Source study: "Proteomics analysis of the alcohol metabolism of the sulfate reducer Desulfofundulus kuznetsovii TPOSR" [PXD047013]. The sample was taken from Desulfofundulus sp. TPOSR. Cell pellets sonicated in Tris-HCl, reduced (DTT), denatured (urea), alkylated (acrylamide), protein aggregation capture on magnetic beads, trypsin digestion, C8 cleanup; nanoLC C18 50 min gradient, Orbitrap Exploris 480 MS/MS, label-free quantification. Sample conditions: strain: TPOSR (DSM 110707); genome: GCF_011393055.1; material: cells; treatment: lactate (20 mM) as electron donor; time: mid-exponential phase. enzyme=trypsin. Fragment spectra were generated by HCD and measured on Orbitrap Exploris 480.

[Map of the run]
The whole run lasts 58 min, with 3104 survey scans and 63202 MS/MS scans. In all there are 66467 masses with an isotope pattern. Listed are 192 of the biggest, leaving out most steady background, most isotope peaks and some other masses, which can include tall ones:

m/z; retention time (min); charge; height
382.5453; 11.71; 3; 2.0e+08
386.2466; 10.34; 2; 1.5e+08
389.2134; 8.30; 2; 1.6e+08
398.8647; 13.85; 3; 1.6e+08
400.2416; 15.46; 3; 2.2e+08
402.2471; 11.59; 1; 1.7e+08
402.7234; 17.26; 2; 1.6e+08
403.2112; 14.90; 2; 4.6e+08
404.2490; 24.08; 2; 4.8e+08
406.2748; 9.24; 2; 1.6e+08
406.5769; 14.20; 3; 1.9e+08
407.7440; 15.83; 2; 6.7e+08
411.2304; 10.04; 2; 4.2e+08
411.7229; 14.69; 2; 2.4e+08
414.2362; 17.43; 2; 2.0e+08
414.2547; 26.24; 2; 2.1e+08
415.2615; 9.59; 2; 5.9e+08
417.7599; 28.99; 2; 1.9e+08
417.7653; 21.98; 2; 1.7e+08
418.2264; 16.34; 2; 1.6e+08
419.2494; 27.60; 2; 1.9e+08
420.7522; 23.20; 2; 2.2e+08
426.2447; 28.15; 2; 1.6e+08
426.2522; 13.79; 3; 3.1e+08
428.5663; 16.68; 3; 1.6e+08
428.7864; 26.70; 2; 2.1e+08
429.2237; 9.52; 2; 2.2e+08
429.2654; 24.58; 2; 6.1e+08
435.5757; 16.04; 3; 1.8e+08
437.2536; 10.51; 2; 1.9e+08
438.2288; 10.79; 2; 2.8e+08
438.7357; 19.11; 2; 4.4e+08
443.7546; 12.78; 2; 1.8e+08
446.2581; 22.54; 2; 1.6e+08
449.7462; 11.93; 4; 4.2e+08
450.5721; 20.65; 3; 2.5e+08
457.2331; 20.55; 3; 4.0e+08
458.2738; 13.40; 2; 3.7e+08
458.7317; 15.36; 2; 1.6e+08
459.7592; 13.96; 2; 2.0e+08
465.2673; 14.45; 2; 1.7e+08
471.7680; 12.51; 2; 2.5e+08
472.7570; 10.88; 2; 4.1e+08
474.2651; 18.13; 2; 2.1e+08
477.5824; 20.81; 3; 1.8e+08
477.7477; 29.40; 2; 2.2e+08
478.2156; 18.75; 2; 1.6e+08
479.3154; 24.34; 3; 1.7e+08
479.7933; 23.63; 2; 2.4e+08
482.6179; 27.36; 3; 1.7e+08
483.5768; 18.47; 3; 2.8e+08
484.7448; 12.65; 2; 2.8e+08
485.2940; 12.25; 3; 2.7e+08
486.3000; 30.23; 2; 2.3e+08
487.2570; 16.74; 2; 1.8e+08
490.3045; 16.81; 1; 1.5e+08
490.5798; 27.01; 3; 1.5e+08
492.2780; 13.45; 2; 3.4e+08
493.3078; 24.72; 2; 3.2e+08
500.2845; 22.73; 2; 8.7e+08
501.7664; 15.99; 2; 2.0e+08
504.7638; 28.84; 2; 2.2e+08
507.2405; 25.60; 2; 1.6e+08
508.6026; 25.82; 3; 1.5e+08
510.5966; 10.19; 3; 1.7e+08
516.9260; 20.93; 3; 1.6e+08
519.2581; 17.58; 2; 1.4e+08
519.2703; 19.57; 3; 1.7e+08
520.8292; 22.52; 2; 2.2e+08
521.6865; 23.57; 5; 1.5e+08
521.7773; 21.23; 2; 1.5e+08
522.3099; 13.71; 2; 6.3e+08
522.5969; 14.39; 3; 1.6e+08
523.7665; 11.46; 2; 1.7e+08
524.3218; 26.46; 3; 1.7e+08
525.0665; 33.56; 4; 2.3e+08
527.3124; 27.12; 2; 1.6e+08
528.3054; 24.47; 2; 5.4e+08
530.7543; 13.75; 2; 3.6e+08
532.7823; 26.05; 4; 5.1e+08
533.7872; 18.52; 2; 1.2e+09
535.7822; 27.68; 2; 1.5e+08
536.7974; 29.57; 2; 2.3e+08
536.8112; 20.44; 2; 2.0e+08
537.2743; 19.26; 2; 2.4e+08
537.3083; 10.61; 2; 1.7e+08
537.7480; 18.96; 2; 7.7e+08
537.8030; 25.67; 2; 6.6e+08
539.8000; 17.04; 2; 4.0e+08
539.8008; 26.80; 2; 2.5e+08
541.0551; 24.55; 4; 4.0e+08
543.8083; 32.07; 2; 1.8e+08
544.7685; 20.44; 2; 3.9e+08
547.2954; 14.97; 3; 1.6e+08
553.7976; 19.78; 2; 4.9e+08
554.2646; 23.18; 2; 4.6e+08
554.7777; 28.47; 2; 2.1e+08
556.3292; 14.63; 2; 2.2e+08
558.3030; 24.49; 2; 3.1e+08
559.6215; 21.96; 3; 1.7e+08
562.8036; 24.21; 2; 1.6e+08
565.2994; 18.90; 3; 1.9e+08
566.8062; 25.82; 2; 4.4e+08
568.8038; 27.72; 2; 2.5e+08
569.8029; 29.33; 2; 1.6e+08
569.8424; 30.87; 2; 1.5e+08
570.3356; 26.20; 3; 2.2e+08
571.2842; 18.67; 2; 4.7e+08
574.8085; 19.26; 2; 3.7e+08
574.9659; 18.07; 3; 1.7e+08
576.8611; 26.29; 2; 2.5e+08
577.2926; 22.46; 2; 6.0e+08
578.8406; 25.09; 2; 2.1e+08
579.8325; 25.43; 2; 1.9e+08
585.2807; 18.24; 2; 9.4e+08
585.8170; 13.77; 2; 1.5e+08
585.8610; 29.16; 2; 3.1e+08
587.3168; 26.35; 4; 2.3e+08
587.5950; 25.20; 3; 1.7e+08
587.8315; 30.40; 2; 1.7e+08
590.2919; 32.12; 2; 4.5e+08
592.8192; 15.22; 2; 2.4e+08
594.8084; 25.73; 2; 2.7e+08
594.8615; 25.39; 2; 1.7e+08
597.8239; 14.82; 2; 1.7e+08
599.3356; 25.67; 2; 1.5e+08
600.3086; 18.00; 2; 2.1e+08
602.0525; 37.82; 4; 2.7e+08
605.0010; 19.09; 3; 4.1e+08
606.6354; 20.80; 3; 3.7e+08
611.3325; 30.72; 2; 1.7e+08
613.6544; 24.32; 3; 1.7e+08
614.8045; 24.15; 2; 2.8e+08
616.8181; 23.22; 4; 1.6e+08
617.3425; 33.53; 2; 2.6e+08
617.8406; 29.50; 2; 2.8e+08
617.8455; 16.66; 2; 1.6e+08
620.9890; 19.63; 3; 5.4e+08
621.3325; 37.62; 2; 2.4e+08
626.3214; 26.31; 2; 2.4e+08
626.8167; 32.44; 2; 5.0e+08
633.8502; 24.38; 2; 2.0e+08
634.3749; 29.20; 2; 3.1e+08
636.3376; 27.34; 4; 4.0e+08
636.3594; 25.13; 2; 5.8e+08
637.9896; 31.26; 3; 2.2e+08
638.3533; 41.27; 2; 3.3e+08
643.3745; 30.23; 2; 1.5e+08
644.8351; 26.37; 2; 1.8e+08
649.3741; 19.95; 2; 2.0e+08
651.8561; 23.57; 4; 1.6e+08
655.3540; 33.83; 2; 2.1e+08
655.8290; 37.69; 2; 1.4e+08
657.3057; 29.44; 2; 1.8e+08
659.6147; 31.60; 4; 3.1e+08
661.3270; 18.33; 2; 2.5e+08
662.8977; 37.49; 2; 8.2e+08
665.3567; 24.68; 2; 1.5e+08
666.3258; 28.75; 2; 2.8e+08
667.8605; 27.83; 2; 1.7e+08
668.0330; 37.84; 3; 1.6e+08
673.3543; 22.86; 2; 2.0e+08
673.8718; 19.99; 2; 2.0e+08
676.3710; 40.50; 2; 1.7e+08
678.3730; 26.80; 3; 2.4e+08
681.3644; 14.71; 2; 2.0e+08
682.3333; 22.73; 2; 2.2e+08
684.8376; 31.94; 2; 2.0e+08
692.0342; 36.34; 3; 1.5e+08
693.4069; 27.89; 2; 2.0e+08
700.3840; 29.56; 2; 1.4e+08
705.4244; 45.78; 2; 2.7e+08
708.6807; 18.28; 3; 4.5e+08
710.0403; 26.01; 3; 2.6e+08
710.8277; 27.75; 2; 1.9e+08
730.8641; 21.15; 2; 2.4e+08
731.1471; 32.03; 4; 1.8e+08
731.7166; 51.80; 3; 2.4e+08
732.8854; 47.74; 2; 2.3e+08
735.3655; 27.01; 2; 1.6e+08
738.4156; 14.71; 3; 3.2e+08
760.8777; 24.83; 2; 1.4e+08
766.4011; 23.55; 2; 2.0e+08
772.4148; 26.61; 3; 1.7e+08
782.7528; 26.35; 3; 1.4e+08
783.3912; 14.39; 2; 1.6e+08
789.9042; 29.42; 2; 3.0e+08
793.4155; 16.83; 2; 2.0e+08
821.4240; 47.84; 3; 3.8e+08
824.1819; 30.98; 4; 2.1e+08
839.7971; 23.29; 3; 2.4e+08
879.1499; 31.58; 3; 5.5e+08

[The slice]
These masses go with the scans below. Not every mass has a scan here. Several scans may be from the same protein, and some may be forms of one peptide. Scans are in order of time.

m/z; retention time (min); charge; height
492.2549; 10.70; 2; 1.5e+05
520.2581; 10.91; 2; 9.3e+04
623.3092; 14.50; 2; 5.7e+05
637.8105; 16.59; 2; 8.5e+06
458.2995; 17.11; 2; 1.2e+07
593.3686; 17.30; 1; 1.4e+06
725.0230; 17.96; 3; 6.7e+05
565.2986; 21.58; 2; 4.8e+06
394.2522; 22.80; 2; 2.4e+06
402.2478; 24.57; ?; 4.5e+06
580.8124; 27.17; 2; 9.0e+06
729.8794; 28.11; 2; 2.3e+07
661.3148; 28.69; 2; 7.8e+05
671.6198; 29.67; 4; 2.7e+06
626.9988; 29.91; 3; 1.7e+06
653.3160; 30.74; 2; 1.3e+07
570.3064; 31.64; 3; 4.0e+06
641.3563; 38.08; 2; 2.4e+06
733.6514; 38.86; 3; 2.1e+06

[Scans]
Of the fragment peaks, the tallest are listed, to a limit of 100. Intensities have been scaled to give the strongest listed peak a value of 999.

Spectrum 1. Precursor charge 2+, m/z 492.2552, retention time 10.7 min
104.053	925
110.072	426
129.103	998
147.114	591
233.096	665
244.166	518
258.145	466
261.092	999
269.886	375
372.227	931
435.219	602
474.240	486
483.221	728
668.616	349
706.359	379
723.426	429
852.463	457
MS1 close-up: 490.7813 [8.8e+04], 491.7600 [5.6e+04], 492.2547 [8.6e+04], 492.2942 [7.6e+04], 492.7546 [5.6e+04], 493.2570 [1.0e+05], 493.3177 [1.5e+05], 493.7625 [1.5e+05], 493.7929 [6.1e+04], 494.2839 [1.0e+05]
First choice: MEITHPQK (98%)
From: Uncharacterized protein (SAMN02745219_03439, A0A1M6MHG0, Desulfofundulus thermosubterraneus)
Fragment ions:
104.053  imm. M
110.072  imm. H
129.103  y1-18
147.114  y1
233.096  a2
258.145  y2-17
261.092  b2
372.227  y3
723.426  y6
852.463  y7

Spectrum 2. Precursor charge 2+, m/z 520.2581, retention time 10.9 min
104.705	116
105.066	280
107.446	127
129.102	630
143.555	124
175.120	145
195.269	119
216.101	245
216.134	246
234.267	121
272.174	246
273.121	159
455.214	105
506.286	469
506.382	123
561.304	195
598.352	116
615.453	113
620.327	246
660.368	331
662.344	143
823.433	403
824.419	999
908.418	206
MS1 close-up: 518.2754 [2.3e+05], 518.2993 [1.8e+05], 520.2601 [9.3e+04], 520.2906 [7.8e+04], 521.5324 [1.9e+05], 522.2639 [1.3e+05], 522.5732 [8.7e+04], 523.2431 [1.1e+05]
First choice: SQGFNPHPR (99%)
From: Radical SAM-linked protein (SAMN02745219_01482, A0A1M6FIU3, Desulfofundulus thermosubterraneus)
Fragment ions:
175.120  y1
216.101  b2
272.174  y2
273.121  b3
506.286  y4
620.327  y5
824.419  y7

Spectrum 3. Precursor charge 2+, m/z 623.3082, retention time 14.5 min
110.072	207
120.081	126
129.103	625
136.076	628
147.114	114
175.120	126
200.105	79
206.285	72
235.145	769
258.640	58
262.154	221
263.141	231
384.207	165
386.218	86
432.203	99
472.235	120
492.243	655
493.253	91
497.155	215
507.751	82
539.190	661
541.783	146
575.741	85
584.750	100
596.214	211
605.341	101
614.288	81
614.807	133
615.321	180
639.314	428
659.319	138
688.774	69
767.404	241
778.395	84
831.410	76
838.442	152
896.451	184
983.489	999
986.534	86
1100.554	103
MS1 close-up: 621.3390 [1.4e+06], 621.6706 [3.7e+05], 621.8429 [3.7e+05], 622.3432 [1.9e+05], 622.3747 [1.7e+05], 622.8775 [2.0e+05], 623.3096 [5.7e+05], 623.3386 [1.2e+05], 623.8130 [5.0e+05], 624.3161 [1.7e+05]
First choice: unknown

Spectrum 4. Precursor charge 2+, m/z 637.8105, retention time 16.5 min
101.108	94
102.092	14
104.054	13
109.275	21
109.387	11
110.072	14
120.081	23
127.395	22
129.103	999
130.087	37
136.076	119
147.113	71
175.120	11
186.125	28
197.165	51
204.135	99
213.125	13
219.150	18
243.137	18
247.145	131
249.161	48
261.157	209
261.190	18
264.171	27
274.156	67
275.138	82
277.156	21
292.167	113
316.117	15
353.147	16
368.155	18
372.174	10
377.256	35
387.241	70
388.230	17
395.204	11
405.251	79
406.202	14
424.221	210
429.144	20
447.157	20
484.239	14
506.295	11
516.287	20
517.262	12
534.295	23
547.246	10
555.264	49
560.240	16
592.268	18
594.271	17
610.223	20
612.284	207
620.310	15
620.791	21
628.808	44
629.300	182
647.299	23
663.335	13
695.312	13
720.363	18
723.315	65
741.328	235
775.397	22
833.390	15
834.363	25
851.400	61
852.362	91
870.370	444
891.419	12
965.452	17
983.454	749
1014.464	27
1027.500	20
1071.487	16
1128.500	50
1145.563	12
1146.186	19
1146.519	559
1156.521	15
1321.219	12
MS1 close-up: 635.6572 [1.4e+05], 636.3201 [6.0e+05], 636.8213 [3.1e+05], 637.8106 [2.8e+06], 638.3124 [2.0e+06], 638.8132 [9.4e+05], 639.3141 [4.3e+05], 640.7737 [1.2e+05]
First choice: KYIEEGMYGGK (99%)
From: K(+)-insensitive pyrophosphate-energized proton pump (hppA, A0A1M6C5N9, Desulfofundulus thermosubterraneus)
Fragment ions:
101.108  a1
104.054  imm. M
129.103  y1-18
130.087  y1-17
136.076  imm. Y
147.113  y1
186.125  y2-18
204.135  y2
249.161  int(YI-28)
261.157  y3
264.171  a2
274.156  b2-18
275.138  b2-17
277.156  int(YI)
292.167  b2
316.117  int(EEG)
377.256  a3
387.241  b3-18
405.251  b3
406.202  int(YIE)
424.221  y4
447.157  int(EEGM)
516.287  b4-18
517.262  b4-17
534.295  b4
555.264  y5
612.284  y6
628.808  p-18(2+)
629.300  p-17(2+)
663.335  b5
720.363  b6
723.315  y7-18
741.328  y7
833.390  b7-18
851.400  b7
852.362  y8-18
870.370  y8
965.452  y9-18
983.454  y9
1014.464  b8
1071.487  b9
1128.500  b10
1146.519  y10

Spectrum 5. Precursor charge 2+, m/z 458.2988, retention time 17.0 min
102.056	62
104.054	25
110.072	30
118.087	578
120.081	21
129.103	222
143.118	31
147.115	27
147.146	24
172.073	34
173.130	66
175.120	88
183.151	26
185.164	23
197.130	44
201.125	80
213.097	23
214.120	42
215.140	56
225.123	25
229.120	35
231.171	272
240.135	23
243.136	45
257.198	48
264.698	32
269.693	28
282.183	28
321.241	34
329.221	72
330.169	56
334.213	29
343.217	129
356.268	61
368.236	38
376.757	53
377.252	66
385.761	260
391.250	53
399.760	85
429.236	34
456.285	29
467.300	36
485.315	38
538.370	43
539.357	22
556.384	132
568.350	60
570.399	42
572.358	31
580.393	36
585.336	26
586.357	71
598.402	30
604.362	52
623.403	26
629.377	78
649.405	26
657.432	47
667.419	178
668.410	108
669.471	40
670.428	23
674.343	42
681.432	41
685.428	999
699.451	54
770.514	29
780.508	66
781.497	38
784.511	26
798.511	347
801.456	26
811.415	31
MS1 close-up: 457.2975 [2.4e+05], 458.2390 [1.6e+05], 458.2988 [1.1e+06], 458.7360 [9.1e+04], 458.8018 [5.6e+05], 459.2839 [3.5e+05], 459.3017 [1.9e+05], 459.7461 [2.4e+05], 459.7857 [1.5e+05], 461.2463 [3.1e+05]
First choice: KKVTVEIV (98%)
From: RNA-binding protein KhpA (khpA, A0A1M6KUH4, Desulfofundulus thermosubterraneus)
Fragment ions:
102.056  imm. E
118.087  y1
173.130  int(VT-28)
201.125  int(VT)
215.140  int(EI-28)
225.123  int(EI-18)
229.120  int(VE)
231.171  y2
243.136  int(EI)
257.198  b2
269.693  b5-18(2+)
329.221  int(KVT)
330.169  int(TVE)
334.213  b6-18(2+)
343.217  b6(2+)
356.268  b3
391.250  b7-17(2+)
399.760  b7(2+)
429.236  int(VTVE)
538.370  b5-18
539.357  b5-17
556.384  b5
657.432  a6
667.419  b6-18
685.428  b6
770.514  a7
780.508  b7-18
798.511  b7

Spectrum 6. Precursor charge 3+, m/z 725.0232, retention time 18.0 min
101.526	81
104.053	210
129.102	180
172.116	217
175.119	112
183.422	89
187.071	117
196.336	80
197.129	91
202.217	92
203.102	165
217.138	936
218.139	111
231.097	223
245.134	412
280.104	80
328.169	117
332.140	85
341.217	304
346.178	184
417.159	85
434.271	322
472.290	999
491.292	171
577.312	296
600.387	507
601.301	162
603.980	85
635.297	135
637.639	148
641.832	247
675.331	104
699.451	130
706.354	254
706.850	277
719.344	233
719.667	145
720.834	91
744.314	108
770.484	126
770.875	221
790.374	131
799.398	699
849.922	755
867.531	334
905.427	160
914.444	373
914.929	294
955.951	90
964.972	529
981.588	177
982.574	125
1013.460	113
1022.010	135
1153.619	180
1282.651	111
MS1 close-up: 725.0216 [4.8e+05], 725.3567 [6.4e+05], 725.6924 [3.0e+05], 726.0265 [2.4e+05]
First choice: MLTETGEEEGDNPAVKPVTR (99%)
From: DNA-directed RNA polymerase subunit omega (rpoZ, A0A1M6BQE5, Desulfofundulus thermosubterraneus)
Fragment ions:
104.053  imm. M
175.119  y1
187.071  int(GE)
197.129  int(PV)
203.102  int(TE-28)
217.138  a2
218.139  a2 isotope
231.097  int(TE)
245.134  b2
328.169  b3-18
332.140  int(TET)
341.217  y6-18(2+)
346.178  b3
417.159  int(ETGE)
434.271  y8(2+)
472.290  y4
491.292  y9(2+)
577.312  y11(2+)
600.387  y5
641.832  y12(2+)
699.451  y6
706.354  y13(2+)
706.850  y13(2+) isotope
719.344  p-17(3+)
744.314  b7-18
770.484  y7
770.875  y14(2+)
790.374  y15-18(2+)
799.398  y15(2+)
849.922  y16(2+)
867.531  y8
905.427  y17-18(2+)
914.444  y17(2+)
955.951  y18-18(2+)
964.972  y18(2+)
981.588  y9
1153.619  y11
1282.651  y12

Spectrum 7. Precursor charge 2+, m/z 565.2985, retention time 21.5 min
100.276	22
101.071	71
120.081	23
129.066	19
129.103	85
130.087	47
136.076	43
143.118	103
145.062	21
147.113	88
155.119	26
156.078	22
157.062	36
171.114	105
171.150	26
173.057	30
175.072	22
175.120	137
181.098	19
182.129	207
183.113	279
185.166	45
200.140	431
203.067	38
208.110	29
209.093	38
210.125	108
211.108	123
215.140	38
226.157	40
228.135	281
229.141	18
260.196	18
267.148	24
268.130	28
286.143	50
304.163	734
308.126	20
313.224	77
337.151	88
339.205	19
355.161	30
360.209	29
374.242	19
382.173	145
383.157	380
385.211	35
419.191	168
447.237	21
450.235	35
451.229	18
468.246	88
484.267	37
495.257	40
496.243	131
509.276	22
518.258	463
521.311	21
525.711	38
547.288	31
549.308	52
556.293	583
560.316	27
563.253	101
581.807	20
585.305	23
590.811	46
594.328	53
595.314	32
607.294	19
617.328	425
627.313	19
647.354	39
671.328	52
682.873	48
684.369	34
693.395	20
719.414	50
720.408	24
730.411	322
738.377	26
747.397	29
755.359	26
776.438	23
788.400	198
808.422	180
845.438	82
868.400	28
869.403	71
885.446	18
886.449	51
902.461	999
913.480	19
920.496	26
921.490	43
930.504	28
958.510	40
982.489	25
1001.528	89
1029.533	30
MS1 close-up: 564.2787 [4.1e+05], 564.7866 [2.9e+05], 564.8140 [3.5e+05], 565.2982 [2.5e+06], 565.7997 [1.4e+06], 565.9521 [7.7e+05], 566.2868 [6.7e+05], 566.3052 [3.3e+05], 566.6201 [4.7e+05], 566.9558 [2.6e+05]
First choice: QVGDLVVDER (99%)
From: Putative pyruvate formate lyase activating enzyme (SAMN02745219_02347, A0A1M6IJB3, Desulfofundulus thermosubterraneus)
Fragment ions:
101.071  a1
145.062  int(GD-28)
173.057  int(GD)
175.120  y1
200.140  a2
210.125  b2-18
211.108  b2-17
228.135  b2
267.148  b3-18
268.130  b3-17
286.143  int(GDL)
304.163  y2
382.173  b4-18
383.157  b4-17
385.211  int(VGDL)
419.191  y3
495.257  b5-18
496.243  b5-17
518.258  y4
556.293  p-18(2+)
594.328  b6-18
595.314  b6-17
617.328  y5
693.395  b7-18
730.411  y6
808.422  b8-18
845.438  y7
902.461  y8
1001.528  y9

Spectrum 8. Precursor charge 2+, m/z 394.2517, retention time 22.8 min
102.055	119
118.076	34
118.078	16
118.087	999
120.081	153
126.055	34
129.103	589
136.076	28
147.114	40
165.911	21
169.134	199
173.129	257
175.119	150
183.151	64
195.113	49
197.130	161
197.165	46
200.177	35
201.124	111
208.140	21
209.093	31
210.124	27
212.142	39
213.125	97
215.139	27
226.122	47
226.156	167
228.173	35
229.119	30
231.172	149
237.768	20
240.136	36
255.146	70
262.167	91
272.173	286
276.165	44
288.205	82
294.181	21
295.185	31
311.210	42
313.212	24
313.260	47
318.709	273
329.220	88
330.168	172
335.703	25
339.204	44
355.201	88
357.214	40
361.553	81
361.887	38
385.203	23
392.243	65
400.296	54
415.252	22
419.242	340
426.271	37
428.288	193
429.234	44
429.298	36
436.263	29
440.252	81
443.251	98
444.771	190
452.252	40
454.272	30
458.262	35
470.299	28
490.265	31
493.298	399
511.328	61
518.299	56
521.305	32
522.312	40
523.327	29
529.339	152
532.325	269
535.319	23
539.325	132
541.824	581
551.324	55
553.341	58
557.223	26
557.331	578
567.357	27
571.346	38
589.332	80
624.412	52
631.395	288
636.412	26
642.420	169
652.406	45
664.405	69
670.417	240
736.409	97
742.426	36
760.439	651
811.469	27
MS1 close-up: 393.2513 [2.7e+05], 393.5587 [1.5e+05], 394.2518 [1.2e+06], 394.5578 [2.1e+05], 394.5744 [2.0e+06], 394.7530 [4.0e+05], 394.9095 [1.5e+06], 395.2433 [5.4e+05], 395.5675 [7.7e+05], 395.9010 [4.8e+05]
Relative to scan 5, the neutral mass is about 128.09 Da lighter. The peaks in common include scan 5's y1 and y2. Moved by the same mass: scan 5's b3 to 228.173 (b2 here), b5 to 428.288 (b4 here), b6 to 557.331 (b5 here), b7 to 670.417 (b6 here).
First choice: KVTVEIV (95%)
From: RNA-binding protein KhpA (khpA, A0A1M6KUH4, Desulfofundulus thermosubterraneus)
Fragment ions:
102.055  imm. E
118.087  y1
200.177  a2
228.173  b2
231.172  y2
311.210  b3-18
329.220  b3
330.168  int(TVE)
400.296  a4
428.288  b4
429.234  int(VTVE)
443.251  int(TVEI)
529.339  a5
539.325  b5-18
557.331  b5
642.420  a6
652.406  b6-18
670.417  b6
Probable second peptide in the scan: VPPKEVLFPR [z=3] - y1 175.119, b2 197.130, y2 272.173, b3 294.181, y3 419.242, y4 532.325, b5 551.324, y5 631.395, y6 760.439

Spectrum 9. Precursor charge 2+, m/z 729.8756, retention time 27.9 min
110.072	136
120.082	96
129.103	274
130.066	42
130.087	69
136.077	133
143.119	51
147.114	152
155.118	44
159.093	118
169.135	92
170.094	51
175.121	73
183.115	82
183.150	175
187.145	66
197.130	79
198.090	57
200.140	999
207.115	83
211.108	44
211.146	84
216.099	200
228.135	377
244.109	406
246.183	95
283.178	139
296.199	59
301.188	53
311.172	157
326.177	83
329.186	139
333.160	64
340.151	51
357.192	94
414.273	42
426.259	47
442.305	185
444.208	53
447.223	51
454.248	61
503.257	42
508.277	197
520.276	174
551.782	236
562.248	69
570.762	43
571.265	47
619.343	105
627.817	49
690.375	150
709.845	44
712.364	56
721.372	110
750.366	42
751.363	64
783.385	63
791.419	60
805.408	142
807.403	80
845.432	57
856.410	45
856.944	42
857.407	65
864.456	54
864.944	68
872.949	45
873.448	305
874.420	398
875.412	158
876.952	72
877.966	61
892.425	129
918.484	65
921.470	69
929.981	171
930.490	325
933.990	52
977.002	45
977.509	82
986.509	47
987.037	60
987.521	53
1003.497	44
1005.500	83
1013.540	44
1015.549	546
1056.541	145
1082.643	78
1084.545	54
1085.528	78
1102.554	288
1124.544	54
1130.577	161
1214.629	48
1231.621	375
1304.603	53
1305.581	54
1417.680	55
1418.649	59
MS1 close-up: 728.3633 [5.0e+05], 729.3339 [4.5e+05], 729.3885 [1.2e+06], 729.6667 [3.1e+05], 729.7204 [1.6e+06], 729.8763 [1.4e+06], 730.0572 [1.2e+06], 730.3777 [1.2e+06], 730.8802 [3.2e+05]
First choice: NITDPLDAVGNTTK (99%)
From: K(+)-insensitive pyrophosphate-energized proton pump (hppA, A0A1M6C5N9, Desulfofundulus thermosubterraneus)
Fragment ions:
129.103  y1-18
130.087  y1-17
147.114  y1
200.140  a2
211.108  b2-17
228.135  b2
301.188  a3
311.172  b3-18
329.186  b3
444.208  b4
508.277  y10(2+)
520.276  y5
619.343  y6
690.375  y7
721.372  p-17(2+)
751.363  b7-18
805.408  y8
918.484  y9
921.470  b9-18
1015.549  y10
1130.577  y11
1231.621  y12

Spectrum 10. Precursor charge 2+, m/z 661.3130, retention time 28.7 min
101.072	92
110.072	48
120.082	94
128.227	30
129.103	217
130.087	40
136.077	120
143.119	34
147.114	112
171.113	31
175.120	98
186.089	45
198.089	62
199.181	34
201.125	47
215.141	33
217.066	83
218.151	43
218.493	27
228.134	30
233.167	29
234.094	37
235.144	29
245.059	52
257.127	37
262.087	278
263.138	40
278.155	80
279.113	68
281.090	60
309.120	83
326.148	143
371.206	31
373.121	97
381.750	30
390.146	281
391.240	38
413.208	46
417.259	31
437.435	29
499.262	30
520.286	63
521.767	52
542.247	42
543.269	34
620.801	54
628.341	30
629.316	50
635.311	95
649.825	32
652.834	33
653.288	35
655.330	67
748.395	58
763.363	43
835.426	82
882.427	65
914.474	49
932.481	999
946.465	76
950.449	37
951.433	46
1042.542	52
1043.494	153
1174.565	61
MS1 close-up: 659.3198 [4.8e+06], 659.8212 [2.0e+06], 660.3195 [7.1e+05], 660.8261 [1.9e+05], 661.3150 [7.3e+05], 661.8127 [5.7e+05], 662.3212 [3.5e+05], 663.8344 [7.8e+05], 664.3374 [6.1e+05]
First choice: M[+15.9949]NQPSLDELMK (99%)
From: DNA-directed RNA polymerase subunit omega (rpoZ, A0A1M6BQE5, Desulfofundulus thermosubterraneus)
Fragment ions:
101.072  imm. Q
129.103  y1-18
130.087  y1-17
147.114  y1
198.089  b2-64
201.125  int(SL)
234.094  a2
245.059  b2-17
262.087  b2
278.155  y2
326.148  b3-64
373.121  b3-17
390.146  b3
391.240  y3
413.208  int(PSLD)
520.286  y4
521.767  y9-18(2+)
542.247  int(PSLDE)
629.316  p-64(2+)
635.311  y5
655.330  int(PSLDEL)
748.395  y6
835.426  y7
914.474  y8-18
932.481  y8

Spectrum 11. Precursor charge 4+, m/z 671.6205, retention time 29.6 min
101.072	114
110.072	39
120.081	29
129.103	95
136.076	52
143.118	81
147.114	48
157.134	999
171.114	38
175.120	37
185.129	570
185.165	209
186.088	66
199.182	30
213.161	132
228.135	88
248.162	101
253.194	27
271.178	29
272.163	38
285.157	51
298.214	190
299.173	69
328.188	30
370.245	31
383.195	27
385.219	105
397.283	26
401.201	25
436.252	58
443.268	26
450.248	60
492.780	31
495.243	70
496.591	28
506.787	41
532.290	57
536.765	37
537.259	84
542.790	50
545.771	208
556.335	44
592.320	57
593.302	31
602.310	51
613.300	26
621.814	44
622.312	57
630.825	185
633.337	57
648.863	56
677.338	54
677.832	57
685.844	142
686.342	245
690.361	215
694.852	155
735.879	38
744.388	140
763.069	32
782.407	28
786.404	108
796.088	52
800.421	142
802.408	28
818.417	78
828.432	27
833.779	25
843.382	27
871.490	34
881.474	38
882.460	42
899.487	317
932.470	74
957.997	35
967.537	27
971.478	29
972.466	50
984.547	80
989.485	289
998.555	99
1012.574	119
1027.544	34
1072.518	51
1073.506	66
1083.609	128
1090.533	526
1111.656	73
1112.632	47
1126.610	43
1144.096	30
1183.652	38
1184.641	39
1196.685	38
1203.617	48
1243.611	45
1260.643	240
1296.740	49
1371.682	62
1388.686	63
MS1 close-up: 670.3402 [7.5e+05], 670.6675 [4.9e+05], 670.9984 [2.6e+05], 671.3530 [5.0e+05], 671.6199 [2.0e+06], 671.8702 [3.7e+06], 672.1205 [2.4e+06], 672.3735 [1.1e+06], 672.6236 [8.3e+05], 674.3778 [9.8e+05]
First choice: AIIVDEKTNVLVQGITGNQGTFHTK (99%)
From: Succinate--CoA ligase [ADP-forming] subunit alpha (sucD, A0A1M6BJV2, Desulfofundulus thermosubterraneus)
Fragment ions:
101.072  imm. Q
110.072  imm. H
120.081  imm. F
129.103  y1-18
143.118  int(GI-28)
147.114  y1
157.134  a2
171.114  int(GI)
185.129  b2
185.165  int(IV-28)
186.088  int(QG)
213.161  int(IV)
228.135  int(VQ)
248.162  y2
272.163  int(GIT)
285.157  int(VQG)
298.214  b3
299.173  int(QGI)
328.188  int(IVD)
385.219  y3
397.283  b4
401.201  y7-17(2+)
492.780  b9(2+)
495.243  y9(2+)
496.591  y14(3+)
532.290  y4
536.765  y10-18(2+)
537.259  y10-17(2+)
545.771  y10(2+)
593.302  y11-18(2+)
602.310  y11(2+)
621.814  y12-18(2+)
622.312  y12-17(2+)
630.825  y12(2+)
633.337  y5
685.844  y13-18(2+)
686.342  y13-17(2+)
690.361  y6
694.852  y13(2+)
735.879  y14-17(2+)
744.388  y14(2+)
763.069  y21(3+)
796.088  y22(3+)
800.421  y7-18
818.417  y7
833.779  y23(3+)
871.490  y24(3+)
932.470  y8
957.997  y18(2+)
971.478  y9-18
972.466  y9-17
984.547  b9
989.485  y9
1072.518  y10-18
1073.506  y10-17
1083.609  b10
1090.533  y10
1144.096  y21(2+)
1184.641  y22-18(2+)
1196.685  b11
1203.617  y11
1243.611  y12-17
1260.643  y12
1371.682  y13-17
1388.686  y13

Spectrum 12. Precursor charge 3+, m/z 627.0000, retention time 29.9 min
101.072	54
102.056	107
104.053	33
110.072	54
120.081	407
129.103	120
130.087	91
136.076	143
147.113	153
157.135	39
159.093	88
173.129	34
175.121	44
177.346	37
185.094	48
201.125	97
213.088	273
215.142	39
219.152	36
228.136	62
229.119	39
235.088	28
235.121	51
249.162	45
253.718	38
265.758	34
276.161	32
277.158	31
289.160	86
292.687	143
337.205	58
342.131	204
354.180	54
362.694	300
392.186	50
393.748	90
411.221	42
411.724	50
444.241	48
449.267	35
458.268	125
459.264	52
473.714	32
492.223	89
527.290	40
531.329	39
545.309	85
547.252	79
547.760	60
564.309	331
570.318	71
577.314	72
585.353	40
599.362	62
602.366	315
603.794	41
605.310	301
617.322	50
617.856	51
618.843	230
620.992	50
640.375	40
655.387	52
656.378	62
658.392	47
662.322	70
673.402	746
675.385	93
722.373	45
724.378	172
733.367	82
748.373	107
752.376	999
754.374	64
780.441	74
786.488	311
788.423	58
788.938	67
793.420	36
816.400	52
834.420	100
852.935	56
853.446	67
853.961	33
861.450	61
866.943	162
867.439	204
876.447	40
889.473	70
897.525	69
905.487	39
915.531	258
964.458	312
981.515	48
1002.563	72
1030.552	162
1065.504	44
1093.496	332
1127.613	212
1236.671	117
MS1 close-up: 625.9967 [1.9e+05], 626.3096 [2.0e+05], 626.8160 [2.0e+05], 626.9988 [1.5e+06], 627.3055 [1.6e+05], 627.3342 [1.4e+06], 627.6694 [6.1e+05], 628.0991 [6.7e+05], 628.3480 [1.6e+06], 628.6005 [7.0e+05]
First choice: GYRDLFPDELAARVEK (99%)
From: Putative pyruvate formate lyase activating enzyme (SAMN02745219_02347, A0A1M6IJB3, Desulfofundulus thermosubterraneus)
Fragment ions:
102.056  imm. E
120.081  imm. F
129.103  y1-18
130.087  y1-17
136.076  imm. Y
147.113  y1
185.094  int(PD-28)
201.125  int(DL-28)
213.088  int(PD)
229.119  int(DL)
337.205  y6(2+)
342.131  int(PDE)
393.748  y7(2+)
449.267  y8-18(2+)
458.268  y8(2+)
492.223  b4
531.329  y4
547.252  b9(2+)
564.309  y10(2+)
577.314  a5
602.366  y5
603.794  b10(2+)
605.310  b5
620.992  p-18(3+)
655.387  y6-18
656.378  y6-17
673.402  y6
724.378  a6
752.376  b6
786.488  y7
793.420  b14-18(2+)
866.943  b15(2+)
867.439  b15(2+) isotope
897.525  y8-18
915.531  y8
964.458  b8
1030.552  y9
1065.504  a9
1093.496  b9
1127.613  y10

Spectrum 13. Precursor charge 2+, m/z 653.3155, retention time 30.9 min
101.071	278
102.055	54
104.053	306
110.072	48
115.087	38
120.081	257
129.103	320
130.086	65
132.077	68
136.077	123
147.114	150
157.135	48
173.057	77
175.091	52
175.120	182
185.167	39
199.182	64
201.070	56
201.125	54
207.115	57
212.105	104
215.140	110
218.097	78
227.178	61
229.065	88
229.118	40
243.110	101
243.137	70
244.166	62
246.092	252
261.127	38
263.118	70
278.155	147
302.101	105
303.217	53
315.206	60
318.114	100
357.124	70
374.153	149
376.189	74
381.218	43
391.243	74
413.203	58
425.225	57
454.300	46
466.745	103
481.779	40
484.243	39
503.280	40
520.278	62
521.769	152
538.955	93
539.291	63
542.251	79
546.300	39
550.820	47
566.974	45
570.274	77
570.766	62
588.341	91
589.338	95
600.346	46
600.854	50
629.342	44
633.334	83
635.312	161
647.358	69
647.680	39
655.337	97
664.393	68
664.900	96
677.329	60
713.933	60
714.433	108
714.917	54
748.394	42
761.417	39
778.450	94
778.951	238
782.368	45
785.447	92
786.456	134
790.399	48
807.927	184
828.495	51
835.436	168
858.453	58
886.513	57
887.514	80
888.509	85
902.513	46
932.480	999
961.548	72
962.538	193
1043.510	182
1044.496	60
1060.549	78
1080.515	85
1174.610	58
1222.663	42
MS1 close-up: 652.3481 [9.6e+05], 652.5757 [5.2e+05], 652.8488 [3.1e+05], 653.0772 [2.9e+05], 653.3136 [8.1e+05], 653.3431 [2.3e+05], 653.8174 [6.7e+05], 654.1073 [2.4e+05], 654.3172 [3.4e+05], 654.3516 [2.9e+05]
Relative to scan 10, this peptide measures about 15.99 Da lighter. Shared peaks include scan 10's y1, y2, y3, y4, y5, y6, y7 and y8. Moved by the same mass: that scan's b2 to 246.092, b3 to 374.153.
First choice: MNQPSLDELMK (99%)
From: DNA-directed RNA polymerase subunit omega (rpoZ, A0A1M6BQE5, Desulfofundulus thermosubterraneus)
Fragment ions:
101.071  imm. Q
102.055  imm. E
104.053  imm. M
129.103  y1-18
130.086  y1-17
147.114  y1
218.097  a2
229.065  b2-17
246.092  b2
261.127  y2-17
278.155  y2
357.124  b3-17
374.153  b3
391.243  y3
413.203  int(PSLD)
466.745  y8(2+)
520.278  y4
521.769  y9-18(2+)
542.251  int(PSLDE)
635.312  y5
655.337  int(PSLDEL)
748.394  y6
835.436  y7
932.480  y8
1043.510  y9-17
1060.549  y9

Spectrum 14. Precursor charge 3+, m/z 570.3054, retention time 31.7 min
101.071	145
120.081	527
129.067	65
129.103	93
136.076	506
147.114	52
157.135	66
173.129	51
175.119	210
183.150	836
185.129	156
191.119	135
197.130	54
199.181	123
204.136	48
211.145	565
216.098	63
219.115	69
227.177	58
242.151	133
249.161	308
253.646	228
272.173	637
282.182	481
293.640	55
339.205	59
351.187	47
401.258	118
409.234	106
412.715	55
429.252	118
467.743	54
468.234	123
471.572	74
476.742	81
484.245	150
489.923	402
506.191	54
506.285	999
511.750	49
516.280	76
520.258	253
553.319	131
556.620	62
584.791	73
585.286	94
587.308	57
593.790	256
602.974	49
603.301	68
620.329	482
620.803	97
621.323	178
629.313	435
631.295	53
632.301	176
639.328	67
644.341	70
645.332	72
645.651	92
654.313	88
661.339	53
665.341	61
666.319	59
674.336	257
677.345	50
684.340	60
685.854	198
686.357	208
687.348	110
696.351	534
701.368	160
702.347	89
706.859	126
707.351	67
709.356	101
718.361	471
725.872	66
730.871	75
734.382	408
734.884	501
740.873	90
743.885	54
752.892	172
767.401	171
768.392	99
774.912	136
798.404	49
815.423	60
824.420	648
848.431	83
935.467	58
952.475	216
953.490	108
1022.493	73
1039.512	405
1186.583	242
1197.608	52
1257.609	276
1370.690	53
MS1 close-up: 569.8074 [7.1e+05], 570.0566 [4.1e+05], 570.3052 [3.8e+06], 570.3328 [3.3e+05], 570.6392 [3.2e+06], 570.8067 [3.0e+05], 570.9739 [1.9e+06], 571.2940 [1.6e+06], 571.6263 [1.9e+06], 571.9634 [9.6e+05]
Relative to scan 2, the neutral mass is about 669.39 Da heavier. Shared peaks include scan 2's y1, y2, y4, y5 and y7.
First choice: AGLPLAFSQGFNPHPR (99%)
From: Radical SAM-linked protein (SAMN02745219_01482, A0A1M6FIU3, Desulfofundulus thermosubterraneus)
Fragment ions:
101.071  a2
120.081  imm. F
129.067  b2
157.135  int(LA-28)
175.119  y1
183.150  int(LP-28)
185.129  int(LA)
191.119  int(AF-28)
211.145  int(LP)
216.098  int(SQ)
219.115  int(AF)
242.151  b3
253.646  y4(2+)
272.173  y2
282.182  int(PLA)
339.205  b4
409.234  y3
412.715  y7(2+)
429.252  int(PLAF)
468.234  y8-17(2+)
476.742  y8(2+)
489.923  y13(3+)
506.285  y4
511.750  y9-17(2+)
516.280  int(PLAFS)
520.258  y9(2+)
584.791  y10-18(2+)
585.286  y10-17(2+)
593.790  y10(2+)
603.301  y5-17
620.329  y5
620.803  y11-17(2+)
629.313  y11(2+)
644.341  int(PLAFSQ)
677.345  y12-17(2+)
685.854  y12(2+)
686.357  y12(2+) isotope
725.872  y13-17(2+)
734.382  y13(2+)
734.884  y13(2+) isotope
767.401  y6
824.420  y7
952.475  y8
1022.493  y9-17
1039.512  y9
1186.583  y10
1257.609  y11
1370.690  y12

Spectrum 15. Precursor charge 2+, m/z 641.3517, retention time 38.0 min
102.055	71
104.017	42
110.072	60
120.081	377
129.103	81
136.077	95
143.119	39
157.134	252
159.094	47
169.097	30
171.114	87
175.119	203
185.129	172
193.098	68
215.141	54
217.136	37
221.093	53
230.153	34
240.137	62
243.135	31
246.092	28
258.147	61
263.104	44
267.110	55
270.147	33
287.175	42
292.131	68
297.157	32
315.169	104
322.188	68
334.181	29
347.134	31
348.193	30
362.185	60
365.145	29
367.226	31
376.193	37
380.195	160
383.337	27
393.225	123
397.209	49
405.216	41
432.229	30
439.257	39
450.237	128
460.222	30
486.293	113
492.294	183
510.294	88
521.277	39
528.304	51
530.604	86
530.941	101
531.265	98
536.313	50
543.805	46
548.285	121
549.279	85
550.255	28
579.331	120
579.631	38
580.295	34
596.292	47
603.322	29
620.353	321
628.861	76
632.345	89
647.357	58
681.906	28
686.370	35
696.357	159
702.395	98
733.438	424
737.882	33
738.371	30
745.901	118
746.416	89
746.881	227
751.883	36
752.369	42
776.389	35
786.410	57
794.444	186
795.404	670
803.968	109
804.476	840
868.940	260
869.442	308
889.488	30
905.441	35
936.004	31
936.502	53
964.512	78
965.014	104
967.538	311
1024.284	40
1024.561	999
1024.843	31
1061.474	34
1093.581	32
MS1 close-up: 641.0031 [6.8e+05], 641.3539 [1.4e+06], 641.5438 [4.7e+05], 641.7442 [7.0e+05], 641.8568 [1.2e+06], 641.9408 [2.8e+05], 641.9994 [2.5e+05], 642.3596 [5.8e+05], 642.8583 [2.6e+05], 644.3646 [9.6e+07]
First choice: SGIGYALQVAFR (99%)
From: K(+)-insensitive pyrophosphate-energized proton pump (hppA, A0A1M6C5N9, Desulfofundulus thermosubterraneus)
Fragment ions:
120.081  imm. F
136.077  imm. Y
143.119  int(GI-28)
157.134  int(AL-28)
171.114  int(GI)
175.119  y1
185.129  int(AL)
193.098  int(GY-28)
221.093  int(GY)
230.153  a3
240.137  b3-18
258.147  b3
287.175  a4
292.131  int(GYA)
297.157  b4-18
315.169  b4
322.188  y2
348.193  int(YAL)
367.226  y6(2+)
393.225  y3
405.216  int(IGYA)
460.222  b5-18
492.294  y4
603.322  y5-17
620.353  y5
632.345  p-18(2+)
733.438  y6
804.476  y7
889.488  b9
967.538  y8
1024.561  y9
Probable second peptide in the scan: HEIPAVEELEKGPWPSFVADAKQEALRR [z=5] - b2 267.110, b3 380.195, b5 548.285, b6 647.357, b8 905.441

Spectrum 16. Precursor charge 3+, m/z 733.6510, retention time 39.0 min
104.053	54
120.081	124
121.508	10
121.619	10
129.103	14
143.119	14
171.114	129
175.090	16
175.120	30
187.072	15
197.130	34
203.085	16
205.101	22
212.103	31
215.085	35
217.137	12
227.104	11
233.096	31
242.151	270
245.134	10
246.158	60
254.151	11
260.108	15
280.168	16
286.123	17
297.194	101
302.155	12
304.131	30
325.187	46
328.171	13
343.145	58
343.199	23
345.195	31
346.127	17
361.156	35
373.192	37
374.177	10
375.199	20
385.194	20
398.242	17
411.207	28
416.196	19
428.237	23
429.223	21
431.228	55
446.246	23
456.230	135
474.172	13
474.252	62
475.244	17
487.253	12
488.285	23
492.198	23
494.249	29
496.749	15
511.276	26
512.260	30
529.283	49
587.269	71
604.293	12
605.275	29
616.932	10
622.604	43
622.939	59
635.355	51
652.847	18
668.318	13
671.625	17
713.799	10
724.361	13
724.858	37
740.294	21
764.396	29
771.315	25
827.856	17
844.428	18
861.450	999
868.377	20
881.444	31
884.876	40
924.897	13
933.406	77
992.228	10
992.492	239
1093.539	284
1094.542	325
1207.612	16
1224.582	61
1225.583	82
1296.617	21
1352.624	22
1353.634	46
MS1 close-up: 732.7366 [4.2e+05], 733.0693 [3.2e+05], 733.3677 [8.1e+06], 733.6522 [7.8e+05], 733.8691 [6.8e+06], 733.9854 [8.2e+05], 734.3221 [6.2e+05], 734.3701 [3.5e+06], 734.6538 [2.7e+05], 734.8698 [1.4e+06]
First choice: no peptide assigned
Seems to contain ions of: LGAMTMPEFLEAR [z=2] - b2 171.114, y1 175.120, b3 242.151, y2 246.158, b4 373.192, y3 375.199, y4 488.285, b6 605.275, y5 635.355, y6 764.396, y7 861.450, y8 992.492, y9 1093.539, y10 1224.582

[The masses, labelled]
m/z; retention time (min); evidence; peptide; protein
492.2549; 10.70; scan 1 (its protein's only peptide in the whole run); MEITHPQK; Uncharacterized protein (A0A1M6MHG0) (rests on one peptide)
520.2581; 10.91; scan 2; SQGFNPHPR; Radical SAM-linked protein (A0A1M6FIU3)
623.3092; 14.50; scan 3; no label; -
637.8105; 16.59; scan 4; KYIEEGMYGGK; hppA
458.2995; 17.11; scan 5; KKVTVEIV; khpA
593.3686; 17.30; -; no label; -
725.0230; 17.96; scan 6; MLTETGEEEGDNPAVKPVTR; rpoZ
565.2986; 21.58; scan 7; QVGDLVVDER; Putative pyruvate formate lyase activating enzyme (A0A1M6IJB3)
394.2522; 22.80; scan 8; KVTVEIV; khpA
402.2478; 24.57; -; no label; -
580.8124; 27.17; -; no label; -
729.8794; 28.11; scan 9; NITDPLDAVGNTTK; hppA
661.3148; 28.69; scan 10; M[+15.9949]NQPSLDELMK; rpoZ
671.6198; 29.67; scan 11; AIIVDEKTNVLVQGITGNQGTFHTK; sucD
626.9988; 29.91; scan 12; GYRDLFPDELAARVEK; Putative pyruvate formate lyase activating enzyme (A0A1M6IJB3)
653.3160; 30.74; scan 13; MNQPSLDELMK; rpoZ
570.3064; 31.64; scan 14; AGLPLAFSQGFNPHPR; Radical SAM-linked protein (A0A1M6FIU3)
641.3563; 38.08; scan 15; SGIGYALQVAFR; hppA
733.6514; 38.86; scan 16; no label; -

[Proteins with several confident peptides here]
- Scans 2 and 14: 2 peptides of Radical SAM-linked protein (SAMN02745219_01482, A0A1M6FIU3, Desulfofundulus thermosubterraneus). These scans cover residues 33-48 of its 229 residues.
- Scans 4, 9 and 15: 3 peptides of K(+)-insensitive pyrophosphate-energized proton pump (hppA, A0A1M6C5N9, Desulfofundulus thermosubterraneus). These scans cover residues 114-125, 435-448 and 612-622 of its 671 residues.
- Scans 5 and 8: 2 peptides of RNA-binding protein KhpA (khpA, A0A1M6KUH4, Desulfofundulus thermosubterraneus). These scans cover residues 68-75 of its 75 residues.
- Scans 6, 10 and 13: 2 peptides of DNA-directed RNA polymerase subunit omega (rpoZ, A0A1M6BQE5, Desulfofundulus thermosubterraneus). These scans cover residues 1-11 and 29-48 of its 68 residues.
- Scans 7 and 12: 2 peptides of Putative pyruvate formate lyase activating enzyme (SAMN02745219_02347, A0A1M6IJB3, Desulfofundulus thermosubterraneus). These scans cover residues 2-17 and 206-215 of its 297 residues.